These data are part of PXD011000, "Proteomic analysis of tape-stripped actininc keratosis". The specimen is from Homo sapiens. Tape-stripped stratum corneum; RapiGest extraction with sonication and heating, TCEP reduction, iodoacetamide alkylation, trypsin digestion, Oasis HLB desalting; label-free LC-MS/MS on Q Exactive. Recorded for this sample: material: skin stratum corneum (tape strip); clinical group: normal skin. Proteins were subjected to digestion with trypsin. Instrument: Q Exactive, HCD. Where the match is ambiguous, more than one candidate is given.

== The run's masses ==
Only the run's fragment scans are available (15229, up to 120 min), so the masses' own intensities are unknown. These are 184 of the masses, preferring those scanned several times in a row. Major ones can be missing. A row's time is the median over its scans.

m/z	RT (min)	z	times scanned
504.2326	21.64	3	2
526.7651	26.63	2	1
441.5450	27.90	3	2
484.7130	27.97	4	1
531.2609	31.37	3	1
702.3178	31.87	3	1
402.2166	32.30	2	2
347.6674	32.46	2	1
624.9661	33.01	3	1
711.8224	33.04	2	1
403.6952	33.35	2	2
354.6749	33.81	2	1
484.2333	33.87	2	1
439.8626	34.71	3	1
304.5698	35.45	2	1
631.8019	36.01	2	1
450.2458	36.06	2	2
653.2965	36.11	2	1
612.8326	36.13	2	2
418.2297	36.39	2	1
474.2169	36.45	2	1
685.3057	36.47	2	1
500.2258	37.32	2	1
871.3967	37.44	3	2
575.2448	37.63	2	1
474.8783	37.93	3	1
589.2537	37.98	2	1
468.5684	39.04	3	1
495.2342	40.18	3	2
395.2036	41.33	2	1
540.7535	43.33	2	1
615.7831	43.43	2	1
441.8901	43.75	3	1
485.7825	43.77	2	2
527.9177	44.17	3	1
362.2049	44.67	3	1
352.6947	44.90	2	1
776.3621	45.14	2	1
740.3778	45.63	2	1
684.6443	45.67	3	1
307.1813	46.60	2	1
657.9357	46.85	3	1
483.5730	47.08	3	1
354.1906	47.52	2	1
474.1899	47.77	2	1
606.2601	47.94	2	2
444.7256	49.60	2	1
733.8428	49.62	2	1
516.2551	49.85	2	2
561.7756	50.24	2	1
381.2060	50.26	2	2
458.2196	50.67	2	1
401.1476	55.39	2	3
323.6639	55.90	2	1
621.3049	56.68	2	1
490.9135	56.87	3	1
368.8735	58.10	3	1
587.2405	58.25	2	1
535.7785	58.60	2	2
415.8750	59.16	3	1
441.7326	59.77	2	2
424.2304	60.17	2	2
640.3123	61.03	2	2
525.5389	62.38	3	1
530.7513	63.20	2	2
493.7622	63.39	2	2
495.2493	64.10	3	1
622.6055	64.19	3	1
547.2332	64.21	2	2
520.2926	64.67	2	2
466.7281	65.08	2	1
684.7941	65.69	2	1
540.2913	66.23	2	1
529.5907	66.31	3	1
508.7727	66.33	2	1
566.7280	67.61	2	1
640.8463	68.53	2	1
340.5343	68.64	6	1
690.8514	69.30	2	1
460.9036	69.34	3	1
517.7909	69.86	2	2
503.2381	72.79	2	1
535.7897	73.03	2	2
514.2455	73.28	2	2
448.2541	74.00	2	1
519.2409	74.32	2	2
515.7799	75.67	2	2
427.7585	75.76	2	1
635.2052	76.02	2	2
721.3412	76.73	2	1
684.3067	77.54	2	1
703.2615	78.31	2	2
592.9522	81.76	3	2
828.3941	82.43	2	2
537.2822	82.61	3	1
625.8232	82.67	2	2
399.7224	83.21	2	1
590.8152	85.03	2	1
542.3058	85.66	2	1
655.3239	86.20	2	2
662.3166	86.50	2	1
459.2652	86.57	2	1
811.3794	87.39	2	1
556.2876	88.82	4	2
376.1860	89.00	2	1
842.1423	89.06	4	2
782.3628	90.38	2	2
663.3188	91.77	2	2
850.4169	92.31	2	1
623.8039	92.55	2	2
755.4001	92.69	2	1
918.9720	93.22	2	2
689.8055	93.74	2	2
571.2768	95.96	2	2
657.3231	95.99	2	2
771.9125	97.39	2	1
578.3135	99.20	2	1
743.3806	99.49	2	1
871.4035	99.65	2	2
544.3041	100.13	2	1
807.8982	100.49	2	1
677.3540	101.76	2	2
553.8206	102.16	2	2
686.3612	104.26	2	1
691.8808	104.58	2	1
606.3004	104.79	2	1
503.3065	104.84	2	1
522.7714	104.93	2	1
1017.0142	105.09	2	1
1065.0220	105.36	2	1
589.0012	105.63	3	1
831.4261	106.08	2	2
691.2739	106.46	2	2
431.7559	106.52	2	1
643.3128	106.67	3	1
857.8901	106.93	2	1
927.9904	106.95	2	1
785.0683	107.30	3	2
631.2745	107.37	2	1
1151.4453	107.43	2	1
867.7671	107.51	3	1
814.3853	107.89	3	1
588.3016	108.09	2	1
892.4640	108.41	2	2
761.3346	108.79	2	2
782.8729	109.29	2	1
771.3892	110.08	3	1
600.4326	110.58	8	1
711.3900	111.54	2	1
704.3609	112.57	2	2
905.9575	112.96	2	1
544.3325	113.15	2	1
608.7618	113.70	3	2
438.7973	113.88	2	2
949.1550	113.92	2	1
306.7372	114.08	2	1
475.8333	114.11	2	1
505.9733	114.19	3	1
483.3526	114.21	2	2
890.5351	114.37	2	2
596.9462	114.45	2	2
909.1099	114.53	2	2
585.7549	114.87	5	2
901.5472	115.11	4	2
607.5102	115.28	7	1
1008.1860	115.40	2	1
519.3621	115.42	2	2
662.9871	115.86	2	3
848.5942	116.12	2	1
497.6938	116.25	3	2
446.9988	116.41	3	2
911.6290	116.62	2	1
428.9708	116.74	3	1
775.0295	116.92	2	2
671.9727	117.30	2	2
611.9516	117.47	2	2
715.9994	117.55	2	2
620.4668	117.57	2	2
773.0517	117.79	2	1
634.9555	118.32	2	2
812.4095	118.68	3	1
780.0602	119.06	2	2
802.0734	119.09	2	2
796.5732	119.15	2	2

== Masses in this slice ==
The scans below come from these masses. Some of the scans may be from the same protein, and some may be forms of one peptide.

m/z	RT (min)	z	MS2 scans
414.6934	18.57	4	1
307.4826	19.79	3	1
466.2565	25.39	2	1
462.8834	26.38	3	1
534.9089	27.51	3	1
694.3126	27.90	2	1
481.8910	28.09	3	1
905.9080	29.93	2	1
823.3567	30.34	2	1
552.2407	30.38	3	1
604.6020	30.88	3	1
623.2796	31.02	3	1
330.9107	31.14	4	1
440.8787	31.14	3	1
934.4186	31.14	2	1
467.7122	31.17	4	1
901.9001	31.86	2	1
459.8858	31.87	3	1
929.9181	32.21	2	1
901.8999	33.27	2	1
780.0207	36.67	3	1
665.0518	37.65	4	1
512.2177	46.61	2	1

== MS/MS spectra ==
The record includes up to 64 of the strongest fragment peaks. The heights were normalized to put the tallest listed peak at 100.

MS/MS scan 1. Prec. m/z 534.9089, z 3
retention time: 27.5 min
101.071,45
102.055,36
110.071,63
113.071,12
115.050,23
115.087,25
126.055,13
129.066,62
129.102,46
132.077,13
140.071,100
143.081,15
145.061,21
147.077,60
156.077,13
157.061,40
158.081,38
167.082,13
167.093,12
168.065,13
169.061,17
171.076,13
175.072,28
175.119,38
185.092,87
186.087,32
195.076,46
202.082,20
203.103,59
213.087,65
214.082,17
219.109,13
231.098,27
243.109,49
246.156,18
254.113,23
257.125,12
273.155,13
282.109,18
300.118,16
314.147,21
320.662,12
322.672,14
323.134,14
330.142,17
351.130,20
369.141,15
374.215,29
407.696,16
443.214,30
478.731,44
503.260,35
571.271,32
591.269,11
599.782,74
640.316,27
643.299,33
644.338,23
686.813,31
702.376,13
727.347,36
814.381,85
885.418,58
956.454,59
Fragment annotation:
101.071 imm Q
102.055 a1
110.071 imm H
115.050 internal GG
115.087 internal AA-CO
143.081 internal AA
145.061 internal SG
147.077 internal SS-CO
157.061 internal SS-H2O
175.072 internal SS
175.119 y1
186.087 internal GQ
202.082 internal SGG
203.103 a2
213.087 b2-H2O
231.098 b2
243.109 internal GGQ
246.156 y2
257.125 internal GQA
300.118 b3-H2O
314.147 internal GGQA
320.662 y5++
330.142 internal SGGQ
374.215 y3
407.696 y7++
443.214 y8++
478.731 y9++
503.260 y4
571.271 y11++
591.269 y12-NH3++
599.782 y12++
640.316 y5
643.299 y13++
686.813 y14++
727.347 y6
814.381 y7
885.418 y8
956.454 y9
Peptide: ETSSGGQAASSHEQAR, probability 99%

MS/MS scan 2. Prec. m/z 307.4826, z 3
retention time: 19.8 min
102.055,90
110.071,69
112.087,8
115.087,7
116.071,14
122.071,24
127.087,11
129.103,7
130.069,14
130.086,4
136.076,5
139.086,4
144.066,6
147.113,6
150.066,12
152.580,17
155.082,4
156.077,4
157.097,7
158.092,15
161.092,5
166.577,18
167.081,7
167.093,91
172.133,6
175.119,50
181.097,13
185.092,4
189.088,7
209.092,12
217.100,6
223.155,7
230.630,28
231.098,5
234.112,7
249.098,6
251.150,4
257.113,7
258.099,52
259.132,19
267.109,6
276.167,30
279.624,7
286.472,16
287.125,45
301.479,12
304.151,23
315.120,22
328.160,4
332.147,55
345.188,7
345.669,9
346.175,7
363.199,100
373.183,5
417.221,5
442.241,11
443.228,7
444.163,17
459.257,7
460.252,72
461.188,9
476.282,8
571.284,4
Fragment annotation:
102.055 imm E
110.071 imm H
112.087 imm R-NH3
157.097 internal PS-CO
158.092 y1-NH3
161.092 internal ST-CO
166.577 b2++
167.081 internal PS-H2O
167.093 a1
175.119 y1
185.092 internal PS
189.088 internal ST
230.630 y4++
231.098 b3++
249.098 internal HE-H2O
267.109 internal HE
276.167 y2
279.624 b4++
301.479 p-H2O+++
304.151 a2
332.147 b2
345.188 y3-H2O
346.175 y3-NH3
363.199 y3
442.241 y4-H2O
443.228 y4-NH3
460.252 y4
461.188 b3
571.284 y5-H2O
Peptide: (cam)-HHEPSTR, probability 50%; or HH(cam)EPSTR, probability 15%; or H(cam)HEPSTR, probability 10%
The fragments leave the site open.

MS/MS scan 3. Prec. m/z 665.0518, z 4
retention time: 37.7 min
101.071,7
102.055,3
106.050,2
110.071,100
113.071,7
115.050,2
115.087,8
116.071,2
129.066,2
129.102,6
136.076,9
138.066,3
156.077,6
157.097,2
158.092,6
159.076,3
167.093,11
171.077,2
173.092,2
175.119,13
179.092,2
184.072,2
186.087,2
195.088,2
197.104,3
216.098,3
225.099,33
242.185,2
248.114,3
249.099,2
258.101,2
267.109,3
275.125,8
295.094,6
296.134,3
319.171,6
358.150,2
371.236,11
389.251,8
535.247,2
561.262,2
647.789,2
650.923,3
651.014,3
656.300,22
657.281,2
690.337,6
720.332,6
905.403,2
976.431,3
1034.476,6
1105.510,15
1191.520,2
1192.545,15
Fragment annotation:
101.071 imm Q
102.055 imm E
110.071 imm H
129.066 internal AG
138.066 b2++
158.092 y1-NH3
159.076 internal AS
175.119 y1
186.087 internal GQ
197.104 internal SH-CO
216.098 y4-NH3++
225.099 internal SH
249.099 internal HE-H2O
267.109 internal HE
275.125 b2
296.134 internal SHA
319.171 y3
535.247 y5
561.262 b15+++
656.300 b12-NH3++
720.332 y7
905.403 y9
976.431 y10
1105.510 b21++
Peptide: HHEASSHADISRHSQ(deam)AGQGQSEGSR, probability 60%; or HHEASSHADISRHSQAGQGQSEGSR with an M+1 precursor, probability 20%
Either deamidation, or the instrument picked a heavier isotope.

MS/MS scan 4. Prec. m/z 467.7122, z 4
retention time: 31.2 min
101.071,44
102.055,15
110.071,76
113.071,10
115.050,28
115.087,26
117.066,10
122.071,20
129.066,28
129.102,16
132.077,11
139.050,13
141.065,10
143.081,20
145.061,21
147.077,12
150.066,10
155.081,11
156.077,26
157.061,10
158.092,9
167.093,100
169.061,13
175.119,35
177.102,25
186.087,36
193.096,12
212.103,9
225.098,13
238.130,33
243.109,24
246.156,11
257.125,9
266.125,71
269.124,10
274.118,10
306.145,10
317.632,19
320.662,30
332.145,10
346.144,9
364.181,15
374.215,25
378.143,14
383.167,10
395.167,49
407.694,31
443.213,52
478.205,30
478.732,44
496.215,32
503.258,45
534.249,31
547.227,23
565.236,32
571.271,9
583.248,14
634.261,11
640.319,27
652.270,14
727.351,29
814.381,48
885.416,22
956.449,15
Compared with scan 1, this peptide measures about 265.11 Da heavier. Recurring here: scan 1's y6, y7, y7++, y8, y8++, y9, y9++ and y11++. Shifted by that mass: scan 1's b2 to 496.215 (b4 here).
Fragment annotation:
101.071 imm Q
102.055 imm E
110.071 imm H
115.050 internal GG
115.087 internal AA-CO
117.066 internal SG-CO
143.081 internal AA
145.061 internal SG
158.092 y1-NH3
167.093 a1
175.119 y1
186.087 internal GQ
225.098 internal SH
238.130 a2
243.109 internal GGQ
246.156 y2
257.125 internal GQA
266.125 b2
320.662 y5++
364.181 y6++
374.215 y3
383.167 internal ASSH
395.167 b3
407.694 y7++
443.213 y8++
478.205 b4-H2O
478.732 y9++
496.215 b4
503.258 y4
534.249 y10-NH3++
571.271 y11++
583.248 b5
640.319 y5
652.270 b6-H2O
727.351 y6
814.381 y7
885.416 y8
956.449 y9
Peptide: (cam)-HAETSSGGQAASSHEQAR, probability 50%; or H(cam)AETSSGGQAASSHEQAR, probability 20%
The fragments leave the site open.

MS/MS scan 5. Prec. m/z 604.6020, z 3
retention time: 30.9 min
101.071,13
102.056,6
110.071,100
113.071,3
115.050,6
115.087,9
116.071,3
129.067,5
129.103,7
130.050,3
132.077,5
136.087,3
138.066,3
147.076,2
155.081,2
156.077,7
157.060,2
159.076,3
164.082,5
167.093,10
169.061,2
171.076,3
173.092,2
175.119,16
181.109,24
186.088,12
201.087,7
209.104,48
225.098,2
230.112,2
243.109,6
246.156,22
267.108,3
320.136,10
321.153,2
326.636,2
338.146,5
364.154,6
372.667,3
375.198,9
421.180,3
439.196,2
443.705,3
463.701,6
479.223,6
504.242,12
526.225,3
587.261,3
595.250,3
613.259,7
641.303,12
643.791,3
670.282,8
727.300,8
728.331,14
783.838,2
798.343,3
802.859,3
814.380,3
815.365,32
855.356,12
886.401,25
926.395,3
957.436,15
Fragment annotation:
101.071 imm Q
102.056 imm E
110.071 imm H
115.050 internal GG
159.076 internal AS
173.092 internal AE-CO
175.119 y1
181.109 a2
186.088 internal GQ
201.087 internal AE
209.104 b2
225.098 internal SH
230.112 internal AAS
243.109 internal GGQ
246.156 y2
267.108 internal HE
320.136 b3-H2O
321.153 y5++
326.636 b7-H2O++
338.146 b3
364.154 b8++
375.198 y3
421.180 b4-H2O
439.196 b4
443.705 y8++
463.701 b10++
479.223 y9++
504.242 y4
526.225 b5
595.250 b6-H2O
613.259 b6
641.303 y5
643.791 y13++
670.282 b7
727.300 b8
728.331 y6
798.343 y7-NH3
815.365 y7
855.356 b9
886.401 y8
926.395 b10
957.436 y9
Peptide: HAETSSGGQAASSHEQ(deam)AR, probability 99%

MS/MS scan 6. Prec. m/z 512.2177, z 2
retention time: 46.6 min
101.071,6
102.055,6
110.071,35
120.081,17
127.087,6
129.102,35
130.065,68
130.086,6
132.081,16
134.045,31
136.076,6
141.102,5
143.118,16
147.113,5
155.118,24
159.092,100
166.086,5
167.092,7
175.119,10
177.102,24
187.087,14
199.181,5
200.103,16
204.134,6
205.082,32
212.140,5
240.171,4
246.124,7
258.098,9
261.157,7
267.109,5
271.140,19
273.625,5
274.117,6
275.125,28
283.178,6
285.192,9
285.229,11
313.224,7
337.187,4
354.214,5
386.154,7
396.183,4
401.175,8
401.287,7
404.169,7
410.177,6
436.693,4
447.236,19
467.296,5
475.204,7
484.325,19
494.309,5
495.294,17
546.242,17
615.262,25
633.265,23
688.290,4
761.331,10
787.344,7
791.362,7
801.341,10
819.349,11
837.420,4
Fragment annotation:
102.055 imm E
110.071 imm H
134.045 y1
159.092 imm W
205.082 y2
246.124 internal SW-CO
267.109 internal HE
273.625 b5++
274.117 internal SW
275.125 b2
386.154 b3-H2O
401.175 b7-H2O++
404.169 b3
410.177 b7++
436.693 b8-H2O++
475.204 b4
546.242 b5
615.262 b6-H2O
633.265 b6
791.362 a7
801.341 b7-H2O
819.349 b7
Peptide: HHEAASWAD, probability 99%

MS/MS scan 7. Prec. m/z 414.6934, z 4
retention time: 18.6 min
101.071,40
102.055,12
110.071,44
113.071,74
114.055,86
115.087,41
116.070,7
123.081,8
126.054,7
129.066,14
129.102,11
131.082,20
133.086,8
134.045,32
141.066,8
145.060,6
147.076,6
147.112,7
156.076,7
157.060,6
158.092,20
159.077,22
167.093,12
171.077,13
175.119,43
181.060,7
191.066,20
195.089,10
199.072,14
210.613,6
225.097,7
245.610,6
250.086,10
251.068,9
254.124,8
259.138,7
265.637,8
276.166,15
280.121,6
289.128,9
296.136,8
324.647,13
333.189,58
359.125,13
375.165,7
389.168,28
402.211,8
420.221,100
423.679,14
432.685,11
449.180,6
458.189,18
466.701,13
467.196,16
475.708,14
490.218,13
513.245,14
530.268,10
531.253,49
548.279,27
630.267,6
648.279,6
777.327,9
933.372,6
Fragment annotation:
102.055 imm E
110.071 imm H
131.082 a2
141.066 b2-H2O
145.060 internal SG
158.092 y1-NH3
159.077 b2
167.093 internal HG-CO
175.119 y1
195.089 internal HG
210.613 y4++
225.097 internal SH
245.610 b5++
259.138 y2-NH3
276.166 y2
280.121 b6-H2O++
289.128 b6++
296.136 b3
324.647 b7++
333.189 y3
389.168 b8++
402.211 y4-H2O
420.221 y4
423.679 b9-H2O++
432.685 b9++
467.196 b10-H2O++
490.218 b5
531.253 y5-H2O
648.279 b7
777.327 b8
Peptide: ASHGHSAESSRQ(deam)SGTR, probability 60%; or ASHGHSAESSRQSGTR with an M+1 precursor, probability 30%
Either deamidation, or the instrument picked a heavier isotope.

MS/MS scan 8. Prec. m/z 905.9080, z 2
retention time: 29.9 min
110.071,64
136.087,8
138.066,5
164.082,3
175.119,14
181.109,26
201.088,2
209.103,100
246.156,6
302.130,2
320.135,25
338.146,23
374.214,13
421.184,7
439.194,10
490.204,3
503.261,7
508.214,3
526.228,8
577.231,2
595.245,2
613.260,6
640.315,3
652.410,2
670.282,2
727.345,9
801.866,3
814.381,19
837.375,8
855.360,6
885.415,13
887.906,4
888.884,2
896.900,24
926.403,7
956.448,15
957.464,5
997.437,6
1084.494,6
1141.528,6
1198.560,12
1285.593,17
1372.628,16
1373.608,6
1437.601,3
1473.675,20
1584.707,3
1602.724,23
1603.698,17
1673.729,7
Against scan 5, the neutral mass is about 0.98 Da lighter. Shared peaks include that scan's b4, b5, b6, b7, b9, b10, y1 and y2. Shifted by that mass: scan 5's y3 to 374.214, y4 to 503.261, y5 to 640.315, y6 to 727.345, y7 to 814.381.
Fragment annotation:
110.071 imm H
175.119 y1
181.109 a2
201.088 internal AE
209.103 b2
246.156 y2
320.135 b3-H2O
338.146 b3
374.214 y3
421.184 b4-H2O
439.194 b4
503.261 y4
508.214 b5-H2O
526.228 b5
595.245 b6-H2O
613.260 b6
640.315 y5
670.282 b7
727.345 y6
801.866 y16++
814.381 y7
837.375 y17++
855.360 b9
885.415 y8
896.900 p-H2O++
926.403 b10
956.448 y9
997.437 b11
1084.494 y10
1141.528 y11
1198.560 y12
1285.593 y13
1372.628 y14
1437.601 b15
1473.675 y15
1584.707 y16-H2O
1602.724 y16
1673.729 y17
Peptide: HAETSSGGQAASSHEQAR, probability 99%

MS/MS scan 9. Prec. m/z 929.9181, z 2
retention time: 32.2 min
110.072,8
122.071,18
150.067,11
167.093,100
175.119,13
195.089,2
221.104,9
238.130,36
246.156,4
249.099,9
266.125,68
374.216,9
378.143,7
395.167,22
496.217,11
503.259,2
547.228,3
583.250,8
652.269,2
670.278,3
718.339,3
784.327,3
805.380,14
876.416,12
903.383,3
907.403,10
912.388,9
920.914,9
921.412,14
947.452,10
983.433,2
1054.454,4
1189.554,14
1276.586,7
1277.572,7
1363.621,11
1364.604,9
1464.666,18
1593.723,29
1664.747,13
Fragment annotation:
110.072 imm H
167.093 a1
175.119 y1
238.130 a2
246.156 y2
266.125 b2
374.216 y3
395.167 b3
496.217 b4
503.259 y4
583.250 b5
652.269 b6-H2O
670.278 b6
784.327 b8
805.380 y7
876.416 y8
912.388 b9
920.914 p-H2O++
921.412 p-NH3++
947.452 y9
1054.454 b11
1189.554 y12
1276.586 y13
1363.621 y14
1464.666 y15
1593.723 y16
1664.747 y17
Peptide: H(cam)AETSSGGQAASSQEQAR, probability 45%; or (cam)-HAETSSGGQAASSQEQAR, probability 45%
The fragments leave the site open.

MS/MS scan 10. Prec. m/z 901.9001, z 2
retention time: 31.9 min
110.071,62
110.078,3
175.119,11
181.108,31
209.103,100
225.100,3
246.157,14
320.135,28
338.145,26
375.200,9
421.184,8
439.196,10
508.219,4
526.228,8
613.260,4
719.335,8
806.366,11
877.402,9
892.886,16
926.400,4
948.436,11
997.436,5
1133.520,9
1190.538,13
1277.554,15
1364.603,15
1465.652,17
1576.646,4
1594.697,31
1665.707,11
Fragment annotation:
110.071 imm H
175.119 y1
181.108 a2
209.103 b2
246.157 y2
320.135 b3-H2O
338.145 b3
375.200 y3
421.184 b4-H2O
439.196 b4
508.219 b5-H2O
526.228 b5
613.260 b6
719.335 y6
806.366 y7
877.402 y8
892.886 p-H2O++
926.400 b10
948.436 y9
997.436 b11
1133.520 y11
1190.538 y12
1364.603 y14
1465.652 y15
1594.697 y16
Peptide: HAETSSGGQAASSQEQ(deam)AR, probability 95%

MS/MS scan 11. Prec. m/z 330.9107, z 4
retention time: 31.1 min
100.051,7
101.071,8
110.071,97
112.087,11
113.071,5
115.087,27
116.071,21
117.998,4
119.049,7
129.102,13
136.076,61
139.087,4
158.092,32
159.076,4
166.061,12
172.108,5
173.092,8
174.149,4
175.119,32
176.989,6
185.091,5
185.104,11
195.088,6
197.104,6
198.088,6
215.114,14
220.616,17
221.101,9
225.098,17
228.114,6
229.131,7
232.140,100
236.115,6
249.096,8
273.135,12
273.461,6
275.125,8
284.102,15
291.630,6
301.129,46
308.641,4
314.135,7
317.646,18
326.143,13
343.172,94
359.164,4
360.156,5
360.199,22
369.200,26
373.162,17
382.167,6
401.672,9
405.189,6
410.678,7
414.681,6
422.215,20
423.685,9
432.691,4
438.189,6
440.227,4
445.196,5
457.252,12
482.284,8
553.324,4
Fragment annotation:
101.071 imm Q
110.071 imm H
112.087 imm R-NH3
136.076 imm Y
158.092 y1-NH3
175.119 y1
197.104 internal HS-CO
215.114 y2-NH3
220.616 y4-NH3++
225.098 internal HS
229.131 y4++
232.140 y2
273.135 a2
275.125 internal HH
301.129 b2
326.143 internal SHT
343.172 y3-NH3
360.199 y3
373.162 b6-H2O++
382.167 b6++
423.685 b7-H2O++
432.691 b7++
438.189 b3
440.227 y4-NH3
457.252 y4
Peptide: YHHSHTTPQGR, probability 99%

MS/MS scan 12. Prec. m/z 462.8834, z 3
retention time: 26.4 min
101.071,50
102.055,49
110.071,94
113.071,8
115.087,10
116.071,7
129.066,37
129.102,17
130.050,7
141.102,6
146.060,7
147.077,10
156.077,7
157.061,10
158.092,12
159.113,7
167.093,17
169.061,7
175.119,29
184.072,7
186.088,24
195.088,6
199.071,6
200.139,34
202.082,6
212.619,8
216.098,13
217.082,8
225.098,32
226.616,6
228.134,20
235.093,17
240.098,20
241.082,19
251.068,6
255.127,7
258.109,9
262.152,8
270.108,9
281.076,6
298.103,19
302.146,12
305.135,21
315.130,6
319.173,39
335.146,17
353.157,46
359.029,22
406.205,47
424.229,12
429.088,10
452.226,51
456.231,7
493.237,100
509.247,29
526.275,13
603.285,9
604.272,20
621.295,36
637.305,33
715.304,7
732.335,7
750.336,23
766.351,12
Fragment annotation:
101.071 imm Q
102.055 imm E
110.071 imm H
158.092 y1-NH3
175.119 y1
186.088 internal GQ
200.139 internal QV-CO
216.098 internal SQ
225.098 b2
226.616 b4++
228.134 internal QV
240.098 internal QE-H2O
255.127 b5++
258.109 internal QE
262.152 y2
302.146 y3-NH3
315.130 internal GQE
319.173 y3
335.146 b3-H2O
353.157 b3
406.205 y4
424.229 a4
452.226 b4
493.237 y5
509.247 b5
603.285 y6-H2O
604.272 y6-NH3
621.295 y6
637.305 b6
732.335 y7-H2O
750.336 y7
766.351 b7
Peptide: HSQVGQEQSSGSR, probability 99%

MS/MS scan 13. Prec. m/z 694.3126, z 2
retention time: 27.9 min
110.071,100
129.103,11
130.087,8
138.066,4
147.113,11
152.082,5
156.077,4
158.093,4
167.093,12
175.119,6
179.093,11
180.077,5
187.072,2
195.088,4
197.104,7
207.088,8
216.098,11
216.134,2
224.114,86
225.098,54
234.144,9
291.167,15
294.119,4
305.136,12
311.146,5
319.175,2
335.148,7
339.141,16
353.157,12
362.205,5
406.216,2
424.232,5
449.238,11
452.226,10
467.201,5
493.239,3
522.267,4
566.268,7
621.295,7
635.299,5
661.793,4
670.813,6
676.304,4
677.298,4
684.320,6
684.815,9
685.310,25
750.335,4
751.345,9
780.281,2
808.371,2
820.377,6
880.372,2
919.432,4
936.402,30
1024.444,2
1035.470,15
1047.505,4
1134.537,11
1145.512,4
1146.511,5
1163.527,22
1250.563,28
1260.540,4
Against scan 12, this peptide measures about 0.98 Da heavier. Shared peaks include that scan's b2, b3, b4, y1, y3, y5, y6 and y7.
Fragment annotation:
110.071 imm H
158.093 y1-NH3
175.119 y1
187.072 internal GQ(deam)
197.104 a2
207.088 b2-H2O
216.098 internal SQ
225.098 b2
319.175 y3
335.148 b3-H2O
353.157 b3
424.232 a4
452.226 b4
493.239 y5
621.295 y6
685.310 p-H2O++
750.335 y7
936.402 y9
1035.470 y10
1145.512 y11-H2O
1146.511 y11-NH3
1163.527 y11
1250.563 y12
Peptide: HSQVGQ(deam)EQSSGSR, probability 98%

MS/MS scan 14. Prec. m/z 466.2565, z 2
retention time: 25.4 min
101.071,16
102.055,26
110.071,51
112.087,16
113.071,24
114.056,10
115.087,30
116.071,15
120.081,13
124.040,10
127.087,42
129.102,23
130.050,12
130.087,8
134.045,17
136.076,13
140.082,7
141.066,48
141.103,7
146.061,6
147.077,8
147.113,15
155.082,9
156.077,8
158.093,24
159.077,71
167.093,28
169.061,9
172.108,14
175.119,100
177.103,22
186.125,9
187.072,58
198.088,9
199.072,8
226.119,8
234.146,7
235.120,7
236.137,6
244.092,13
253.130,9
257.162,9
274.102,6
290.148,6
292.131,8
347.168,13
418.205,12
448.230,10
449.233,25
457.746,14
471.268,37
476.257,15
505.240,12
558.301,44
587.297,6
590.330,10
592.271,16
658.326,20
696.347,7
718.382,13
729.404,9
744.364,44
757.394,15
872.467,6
Fragment annotation:
101.071 imm Q
112.087 imm R-NH3
158.093 y1-NH3
175.119 y1
257.162 y2-NH3
457.746 p-NH3++
587.297 b5
590.330 y6
658.326 b6
718.382 y7
729.404 a7
757.394 b7
Peptide: (cam)-RQASSAVR, probability 65%

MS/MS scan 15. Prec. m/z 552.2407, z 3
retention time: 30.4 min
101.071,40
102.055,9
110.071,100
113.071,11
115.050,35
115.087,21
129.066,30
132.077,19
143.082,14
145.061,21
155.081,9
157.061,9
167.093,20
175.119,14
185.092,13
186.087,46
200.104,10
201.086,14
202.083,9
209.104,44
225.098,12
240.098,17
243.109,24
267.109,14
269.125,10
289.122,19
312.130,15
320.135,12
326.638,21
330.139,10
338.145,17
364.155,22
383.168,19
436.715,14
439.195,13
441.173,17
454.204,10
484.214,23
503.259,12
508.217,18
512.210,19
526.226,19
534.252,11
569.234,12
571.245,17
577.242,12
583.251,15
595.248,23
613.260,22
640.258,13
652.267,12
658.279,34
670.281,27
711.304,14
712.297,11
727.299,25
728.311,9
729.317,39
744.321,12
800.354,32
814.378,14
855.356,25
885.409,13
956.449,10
Against scan 8, this peptide measures about 156.10 Da lighter. Recurring here: scan 8's b2, b3, b4, b5, b6, b7 and b9. Moved by the same mass: that scan's y5 to 484.214 (y4 here), y6 to 571.245 (y5 here), y7 to 658.279 (y6 here), y8 to 729.317 (y7 here), y9 to 800.354 (y8 here).
Fragment annotation:
101.071 imm Q
102.055 imm E
110.071 imm H
115.050 internal GG
115.087 internal AA-CO
143.082 internal AA
145.061 internal SG
186.087 internal GQ
200.104 y2-H2O
201.086 y2-NH3
202.083 internal SGG
209.104 b2
225.098 internal SH
243.109 internal GGQ
267.109 internal HE
312.130 internal SSH
320.135 b3-H2O
326.638 b7-H2O++
330.139 internal SGGQ
338.145 b3
364.155 b8++
383.168 internal ASSH
439.195 b4
441.173 internal SSHE
484.214 y4
508.217 b5-H2O
526.226 b5
571.245 y5
577.242 b13-H2O++
595.248 b6-H2O
613.260 b6
652.267 b7-H2O
658.279 y6
670.281 b7
711.304 y7-H2O
712.297 y7-NH3
727.299 b8
729.317 y7
800.354 y8
855.356 b9
Peptide: HAETSSGGQAASSHEQA, probability 99%

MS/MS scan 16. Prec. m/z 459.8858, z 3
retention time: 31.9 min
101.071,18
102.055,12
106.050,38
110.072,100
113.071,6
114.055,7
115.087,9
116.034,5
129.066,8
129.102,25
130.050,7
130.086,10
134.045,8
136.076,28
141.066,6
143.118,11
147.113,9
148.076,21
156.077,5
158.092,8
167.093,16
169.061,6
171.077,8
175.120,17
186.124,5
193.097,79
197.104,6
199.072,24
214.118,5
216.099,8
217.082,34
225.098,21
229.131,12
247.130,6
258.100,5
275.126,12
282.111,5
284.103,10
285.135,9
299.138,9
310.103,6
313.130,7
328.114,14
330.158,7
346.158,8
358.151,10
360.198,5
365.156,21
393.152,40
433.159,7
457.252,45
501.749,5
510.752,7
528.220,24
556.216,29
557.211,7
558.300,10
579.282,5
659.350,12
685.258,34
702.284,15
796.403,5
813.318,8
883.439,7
Against scan 11, this peptide measures about 57.02 Da heavier. The peaks in common include scan 11's y1, y3, y4 and y4++. Shifted by that mass: scan 11's b2 to 358.151 (b3 here).
Fragment annotation:
101.071 imm Q
110.072 imm H
136.076 imm Y
158.092 y1-NH3
175.120 y1
193.097 a2
229.131 y4++
330.158 a3
358.151 b3
360.198 y3
457.252 y4
501.749 y9-H2O++
510.752 y9++
558.300 y5
579.282 y10++
659.350 y6
796.403 y7
883.439 y8
Peptide: GYHHSHTTPQGR, probability 99%

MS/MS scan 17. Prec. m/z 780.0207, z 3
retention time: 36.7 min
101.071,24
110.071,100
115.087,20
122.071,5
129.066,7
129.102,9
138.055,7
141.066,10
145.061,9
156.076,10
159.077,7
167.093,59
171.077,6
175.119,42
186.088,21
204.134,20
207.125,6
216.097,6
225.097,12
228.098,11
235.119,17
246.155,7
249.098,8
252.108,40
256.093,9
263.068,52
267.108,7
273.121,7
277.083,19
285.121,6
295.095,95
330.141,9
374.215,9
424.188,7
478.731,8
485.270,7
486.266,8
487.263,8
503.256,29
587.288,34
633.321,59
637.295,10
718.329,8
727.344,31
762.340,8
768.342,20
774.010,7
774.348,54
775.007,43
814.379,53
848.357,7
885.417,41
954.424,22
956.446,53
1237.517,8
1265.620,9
Relative to scan 8, the neutral mass is about 527.24 Da heavier. Recurring here: scan 8's y1, y2, y3, y4, y6, y7, y8 and y9.
Fragment annotation:
101.071 imm Q
110.071 imm H
141.066 internal GT-H2O
145.061 internal SG
159.077 internal GT
175.119 y1
186.088 b1
207.125 internal PH-CO
225.097 internal SH
235.119 internal PH
246.155 y2
249.098 internal HE-H2O
256.093 b2-NH3
267.108 internal HE
273.121 b2
330.141 b3
374.215 y3
424.188 b8-H2O++
478.731 y9++
503.256 y4
718.329 b7-H2O
727.344 y6
774.010 p-H2O+++
774.348 p-NH3+++
814.379 y7
848.357 b8-NH3
885.417 y8
954.424 y19++
956.446 y9
1237.517 b13-NH3
Peptide: (cam)-QSGTPHAETSSGGQAASSHEQAR, probability 85%

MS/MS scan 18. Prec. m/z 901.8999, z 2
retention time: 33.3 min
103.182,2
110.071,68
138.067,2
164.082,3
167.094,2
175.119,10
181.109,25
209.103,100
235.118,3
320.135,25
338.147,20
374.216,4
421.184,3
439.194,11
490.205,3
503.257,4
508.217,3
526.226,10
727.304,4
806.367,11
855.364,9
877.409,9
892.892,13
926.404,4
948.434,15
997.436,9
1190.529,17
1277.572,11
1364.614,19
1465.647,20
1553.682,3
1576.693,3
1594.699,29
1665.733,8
Same precursor as scan 10. A modification may sit on another residue here, which would move the fragments between the two sites. The peaks in common include that scan's y1, y7, y8, y9, y12, y14, y15 and y16.
Fragment annotation:
110.071 imm H
175.119 y1
181.109 a2
209.103 b2
320.135 b3-H2O
338.147 b3
374.216 y3
421.184 b4-H2O
439.194 b4
503.257 y4
508.217 b5-H2O
526.226 b5
727.304 b8
806.367 y7
855.364 b9
877.409 y8
892.892 p-H2O++
926.404 b10
948.434 y9
997.436 b11
1190.529 y12
1277.572 y13
1364.614 y14
1465.647 y15
1576.693 y16-H2O
1594.699 y16
1665.733 y17
Peptide: HAETSSGGQAASSQ(deam)EQAR, probability 95%

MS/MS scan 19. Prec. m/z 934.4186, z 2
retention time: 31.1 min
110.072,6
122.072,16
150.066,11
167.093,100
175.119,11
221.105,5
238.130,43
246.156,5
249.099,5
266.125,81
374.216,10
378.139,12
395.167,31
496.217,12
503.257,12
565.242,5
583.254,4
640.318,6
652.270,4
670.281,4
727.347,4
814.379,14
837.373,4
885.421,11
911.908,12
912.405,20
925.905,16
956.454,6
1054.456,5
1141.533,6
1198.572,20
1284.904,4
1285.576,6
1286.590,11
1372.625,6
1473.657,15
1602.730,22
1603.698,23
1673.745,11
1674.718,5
Fragment annotation:
110.072 imm H
167.093 a1
175.119 y1
238.130 a2
246.156 y2
266.125 b2
374.216 y3
395.167 b3
496.217 b4
503.257 y4
565.242 b5-H2O
583.254 b5
640.318 y5
652.270 b6-H2O
670.281 b6
727.347 y6
814.379 y7
837.373 y17++
885.421 y8
925.905 p-NH3++
956.454 y9
1054.456 b11
1141.533 y11
1198.572 y12
1285.576 y13
1372.625 y14
1473.657 y15
1602.730 y16
1673.745 y17
Peptide: (cam)-HAETSSGGQAASSHEQAR, probability 50%; or H(cam)AETSSGGQAASSHEQAR, probability 40%
The fragments leave the site open.

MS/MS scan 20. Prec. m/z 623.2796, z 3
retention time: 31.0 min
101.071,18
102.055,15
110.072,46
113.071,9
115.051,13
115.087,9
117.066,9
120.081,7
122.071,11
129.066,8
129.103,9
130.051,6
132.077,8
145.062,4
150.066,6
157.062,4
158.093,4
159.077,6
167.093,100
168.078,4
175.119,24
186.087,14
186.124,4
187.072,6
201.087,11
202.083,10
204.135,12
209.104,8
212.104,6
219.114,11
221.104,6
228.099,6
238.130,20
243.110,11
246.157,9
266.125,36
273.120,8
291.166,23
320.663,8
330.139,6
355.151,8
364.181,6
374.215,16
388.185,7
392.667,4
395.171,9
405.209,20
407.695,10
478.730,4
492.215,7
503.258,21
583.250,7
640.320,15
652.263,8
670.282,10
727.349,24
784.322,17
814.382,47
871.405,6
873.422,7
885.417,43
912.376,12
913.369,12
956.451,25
Fragment annotation:
101.071 imm Q
102.055 imm E
110.072 imm H
115.051 internal GG
117.066 internal SG-CO
145.062 internal SG
158.093 y1-NH3
159.077 internal AS
167.093 a1
175.119 y1
186.087 internal GQ
201.087 internal AE
202.083 internal SGG
238.130 a2
243.110 internal GGQ
246.157 y2
266.125 b2
320.663 y5++
330.139 internal SGGQ
355.151 b7-H2O++
364.181 y6++
374.215 y3
392.667 b8++
395.171 b3
407.695 y7++
478.730 y9++
492.215 b10++
503.258 y4
583.250 b5
640.320 y5
652.263 b6-H2O
670.282 b6
727.349 y6
784.322 b8
814.382 y7
885.417 y8
912.376 b9
956.451 y9
Peptide: (cam)-HAETSSGGQAASSHEQAR, probability 40%; or H(cam)AETSSGGQAASSHEQAR, probability 30%
The fragments leave the site open.

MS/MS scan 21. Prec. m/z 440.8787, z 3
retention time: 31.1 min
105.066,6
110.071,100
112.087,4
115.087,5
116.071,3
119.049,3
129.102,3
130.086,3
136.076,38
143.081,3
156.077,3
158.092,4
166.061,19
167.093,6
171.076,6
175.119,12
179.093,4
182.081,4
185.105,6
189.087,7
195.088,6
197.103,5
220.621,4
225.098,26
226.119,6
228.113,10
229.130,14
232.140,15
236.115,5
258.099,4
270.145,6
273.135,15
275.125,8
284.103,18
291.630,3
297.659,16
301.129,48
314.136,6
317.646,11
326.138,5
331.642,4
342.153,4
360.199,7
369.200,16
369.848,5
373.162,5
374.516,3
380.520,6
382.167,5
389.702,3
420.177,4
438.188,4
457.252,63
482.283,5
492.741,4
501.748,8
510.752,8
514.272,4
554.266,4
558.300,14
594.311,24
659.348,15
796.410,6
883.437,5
Same neutral mass as scan 11, at another charge and at about the same time. Shared peaks include that scan's b2, b3, b6++, y1, y2, y3, y4 and y4++.
Fragment annotation:
110.071 imm H
112.087 imm R-NH3
136.076 imm Y
158.092 y1-NH3
175.119 y1
197.103 internal HS-CO
225.098 internal HS
226.119 internal PQ
229.130 y4++
232.140 y2
273.135 a2
275.125 internal HH
301.129 b2
331.642 b5++
360.199 y3
373.162 b6-H2O++
382.167 b6++
389.702 y7-H2O++
420.177 b3-H2O
438.188 b3
457.252 y4
501.748 y9-H2O++
510.752 y9++
558.300 y5
659.348 y6
796.410 y7
883.437 y8
Peptide: YHHSHTTPQGR, probability 99%

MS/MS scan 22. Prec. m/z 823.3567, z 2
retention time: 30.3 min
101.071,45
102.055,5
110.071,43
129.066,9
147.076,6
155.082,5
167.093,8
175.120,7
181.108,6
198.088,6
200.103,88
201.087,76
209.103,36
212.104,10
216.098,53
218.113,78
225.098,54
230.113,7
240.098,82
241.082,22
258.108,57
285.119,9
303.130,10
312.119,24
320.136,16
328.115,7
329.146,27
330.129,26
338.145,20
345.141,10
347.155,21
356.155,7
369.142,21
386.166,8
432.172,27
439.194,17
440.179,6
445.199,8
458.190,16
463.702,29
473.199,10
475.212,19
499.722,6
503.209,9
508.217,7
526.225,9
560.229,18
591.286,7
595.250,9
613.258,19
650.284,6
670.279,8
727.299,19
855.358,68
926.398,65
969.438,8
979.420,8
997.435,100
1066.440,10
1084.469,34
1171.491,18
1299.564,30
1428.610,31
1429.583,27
Compared with scan 18, this peptide measures about 157.09 Da lighter. Shared peaks include scan 18's b2, b3, b4, b5, b8, b9, b10 and b11.
Fragment annotation:
101.071 imm Q
102.055 imm E
110.071 imm H
181.108 a2
198.088 internal SQ-H2O
200.103 y2-H2O
201.087 y2-NH3
209.103 b2
212.104 internal AAS-H2O
216.098 internal SQ
218.113 y2
230.113 internal AAS
240.098 internal QE-H2O
258.108 internal QE
285.119 internal SSQ-H2O
303.130 internal SSQ
320.136 b3-H2O
329.146 y3-H2O
330.129 y3-NH3
338.145 b3
345.141 internal SQE
347.155 y3
386.166 internal QEQ
432.172 internal SSQE
439.194 b4
458.190 y4-NH3
463.702 b10++
473.199 internal SQEQ
475.212 y4
508.217 b5-H2O
526.225 b5
595.250 b6-H2O
613.258 b6
650.284 b14++
670.279 b7
727.299 b8
855.358 b9
926.398 b10
969.438 a11
979.420 b11-H2O
997.435 b11
1084.469 b12
1171.491 b13
1299.564 b14
1428.610 b15
Peptide: HAETSSGGQAASSQEQA, probability 99%

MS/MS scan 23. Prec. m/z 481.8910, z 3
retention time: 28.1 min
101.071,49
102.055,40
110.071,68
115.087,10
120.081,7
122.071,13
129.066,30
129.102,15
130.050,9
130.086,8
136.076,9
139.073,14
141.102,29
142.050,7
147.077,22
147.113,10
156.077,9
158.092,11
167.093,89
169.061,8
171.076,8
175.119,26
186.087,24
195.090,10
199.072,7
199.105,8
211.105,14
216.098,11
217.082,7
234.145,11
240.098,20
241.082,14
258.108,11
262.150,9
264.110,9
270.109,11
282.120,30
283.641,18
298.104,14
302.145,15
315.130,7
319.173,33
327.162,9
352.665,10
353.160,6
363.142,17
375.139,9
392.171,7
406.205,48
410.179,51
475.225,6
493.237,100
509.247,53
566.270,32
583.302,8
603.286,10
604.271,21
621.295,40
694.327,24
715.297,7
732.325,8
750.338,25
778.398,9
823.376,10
Fragment annotation:
101.071 imm Q
102.055 imm E
110.071 imm H
158.092 y1-NH3
167.093 a1
175.119 y1
186.087 internal GQ
195.090 b1
216.098 internal SQ
240.098 internal QE-H2O
258.108 internal QE
262.150 y2
264.110 b2-H2O
282.120 b2
283.641 b5++
302.145 y3-NH3
315.130 internal GQE
319.173 y3
392.171 b3-H2O
406.205 y4
410.179 b3
475.225 y5-H2O
493.237 y5
509.247 b4
566.270 b5
603.286 y6-H2O
604.271 y6-NH3
621.295 y6
694.327 b6
732.325 y7-H2O
750.338 y7
823.376 b7
Peptide: (cam)-HSQVGQEQSSGSR, probability 45%; or H(cam)SQVGQEQSSGSR, probability 30%
The fragments leave the site open.

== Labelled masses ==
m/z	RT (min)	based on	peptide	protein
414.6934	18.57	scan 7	ASHGHSAESSRQ(deam)SGTR (uncertain)	FLG
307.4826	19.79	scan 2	(cam)-HHEPSTR (only a guess)	FLG, if the peptide is right
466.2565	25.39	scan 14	(cam)-RQASSAVR (uncertain)	FLG, if the peptide is right
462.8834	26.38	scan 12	HSQVGQEQSSGSR	FLG
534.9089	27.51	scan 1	ETSSGGQAASSHEQAR	FLG
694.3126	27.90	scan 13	HSQVGQ(deam)EQSSGSR	FLG
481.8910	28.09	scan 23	(cam)-HSQVGQEQSSGSR (only a guess)	FLG, if the peptide is right
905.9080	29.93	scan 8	HAETSSGGQAASSHEQAR	FLG
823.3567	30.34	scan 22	HAETSSGGQAASSQEQA	FLG
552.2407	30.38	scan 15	HAETSSGGQAASSHEQA	FLG
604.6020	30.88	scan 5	HAETSSGGQAASSHEQ(deam)AR	FLG
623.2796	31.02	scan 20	(cam)-HAETSSGGQAASSHEQAR (only a guess)	FLG, if the peptide is right
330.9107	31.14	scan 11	YHHSHTTPQGR	FLG
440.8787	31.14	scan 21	YHHSHTTPQGR	FLG
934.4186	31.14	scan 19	(cam)-HAETSSGGQAASSHEQAR (site uncertain)	FLG
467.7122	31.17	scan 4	(cam)-HAETSSGGQAASSHEQAR (uncertain)	FLG, if the peptide is right
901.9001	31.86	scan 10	HAETSSGGQAASSQEQ(deam)AR	FLG
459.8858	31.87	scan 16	GYHHSHTTPQGR	FLG
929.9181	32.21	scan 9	H(cam)AETSSGGQAASSQEQAR (site uncertain)	FLG
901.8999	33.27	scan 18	HAETSSGGQAASSQ(deam)EQAR	FLG
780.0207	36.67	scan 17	(cam)-QSGTPHAETSSGGQAASSHEQAR	FLG
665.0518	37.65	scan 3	HHEASSHADISRHSQ(deam)AGQGQSEGSR (uncertain)	FLG, if the peptide is right
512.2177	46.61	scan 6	HHEAASWAD	FLG

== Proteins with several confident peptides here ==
- Scans 1, 5, 6, 7, 8, 9, 10, 11, 12, 13, 15, 16, 17, 18, 19, 21 and 22: 11 peptides of Filaggrin (FLG, P20930). These scans cover residues 1004-1026, 1237-1245, 1249-1261, 1516-1527 and 1641-1674 of its 4061 residues. Scans 2, 3, 4, 14, 20 and 23 may belong here too.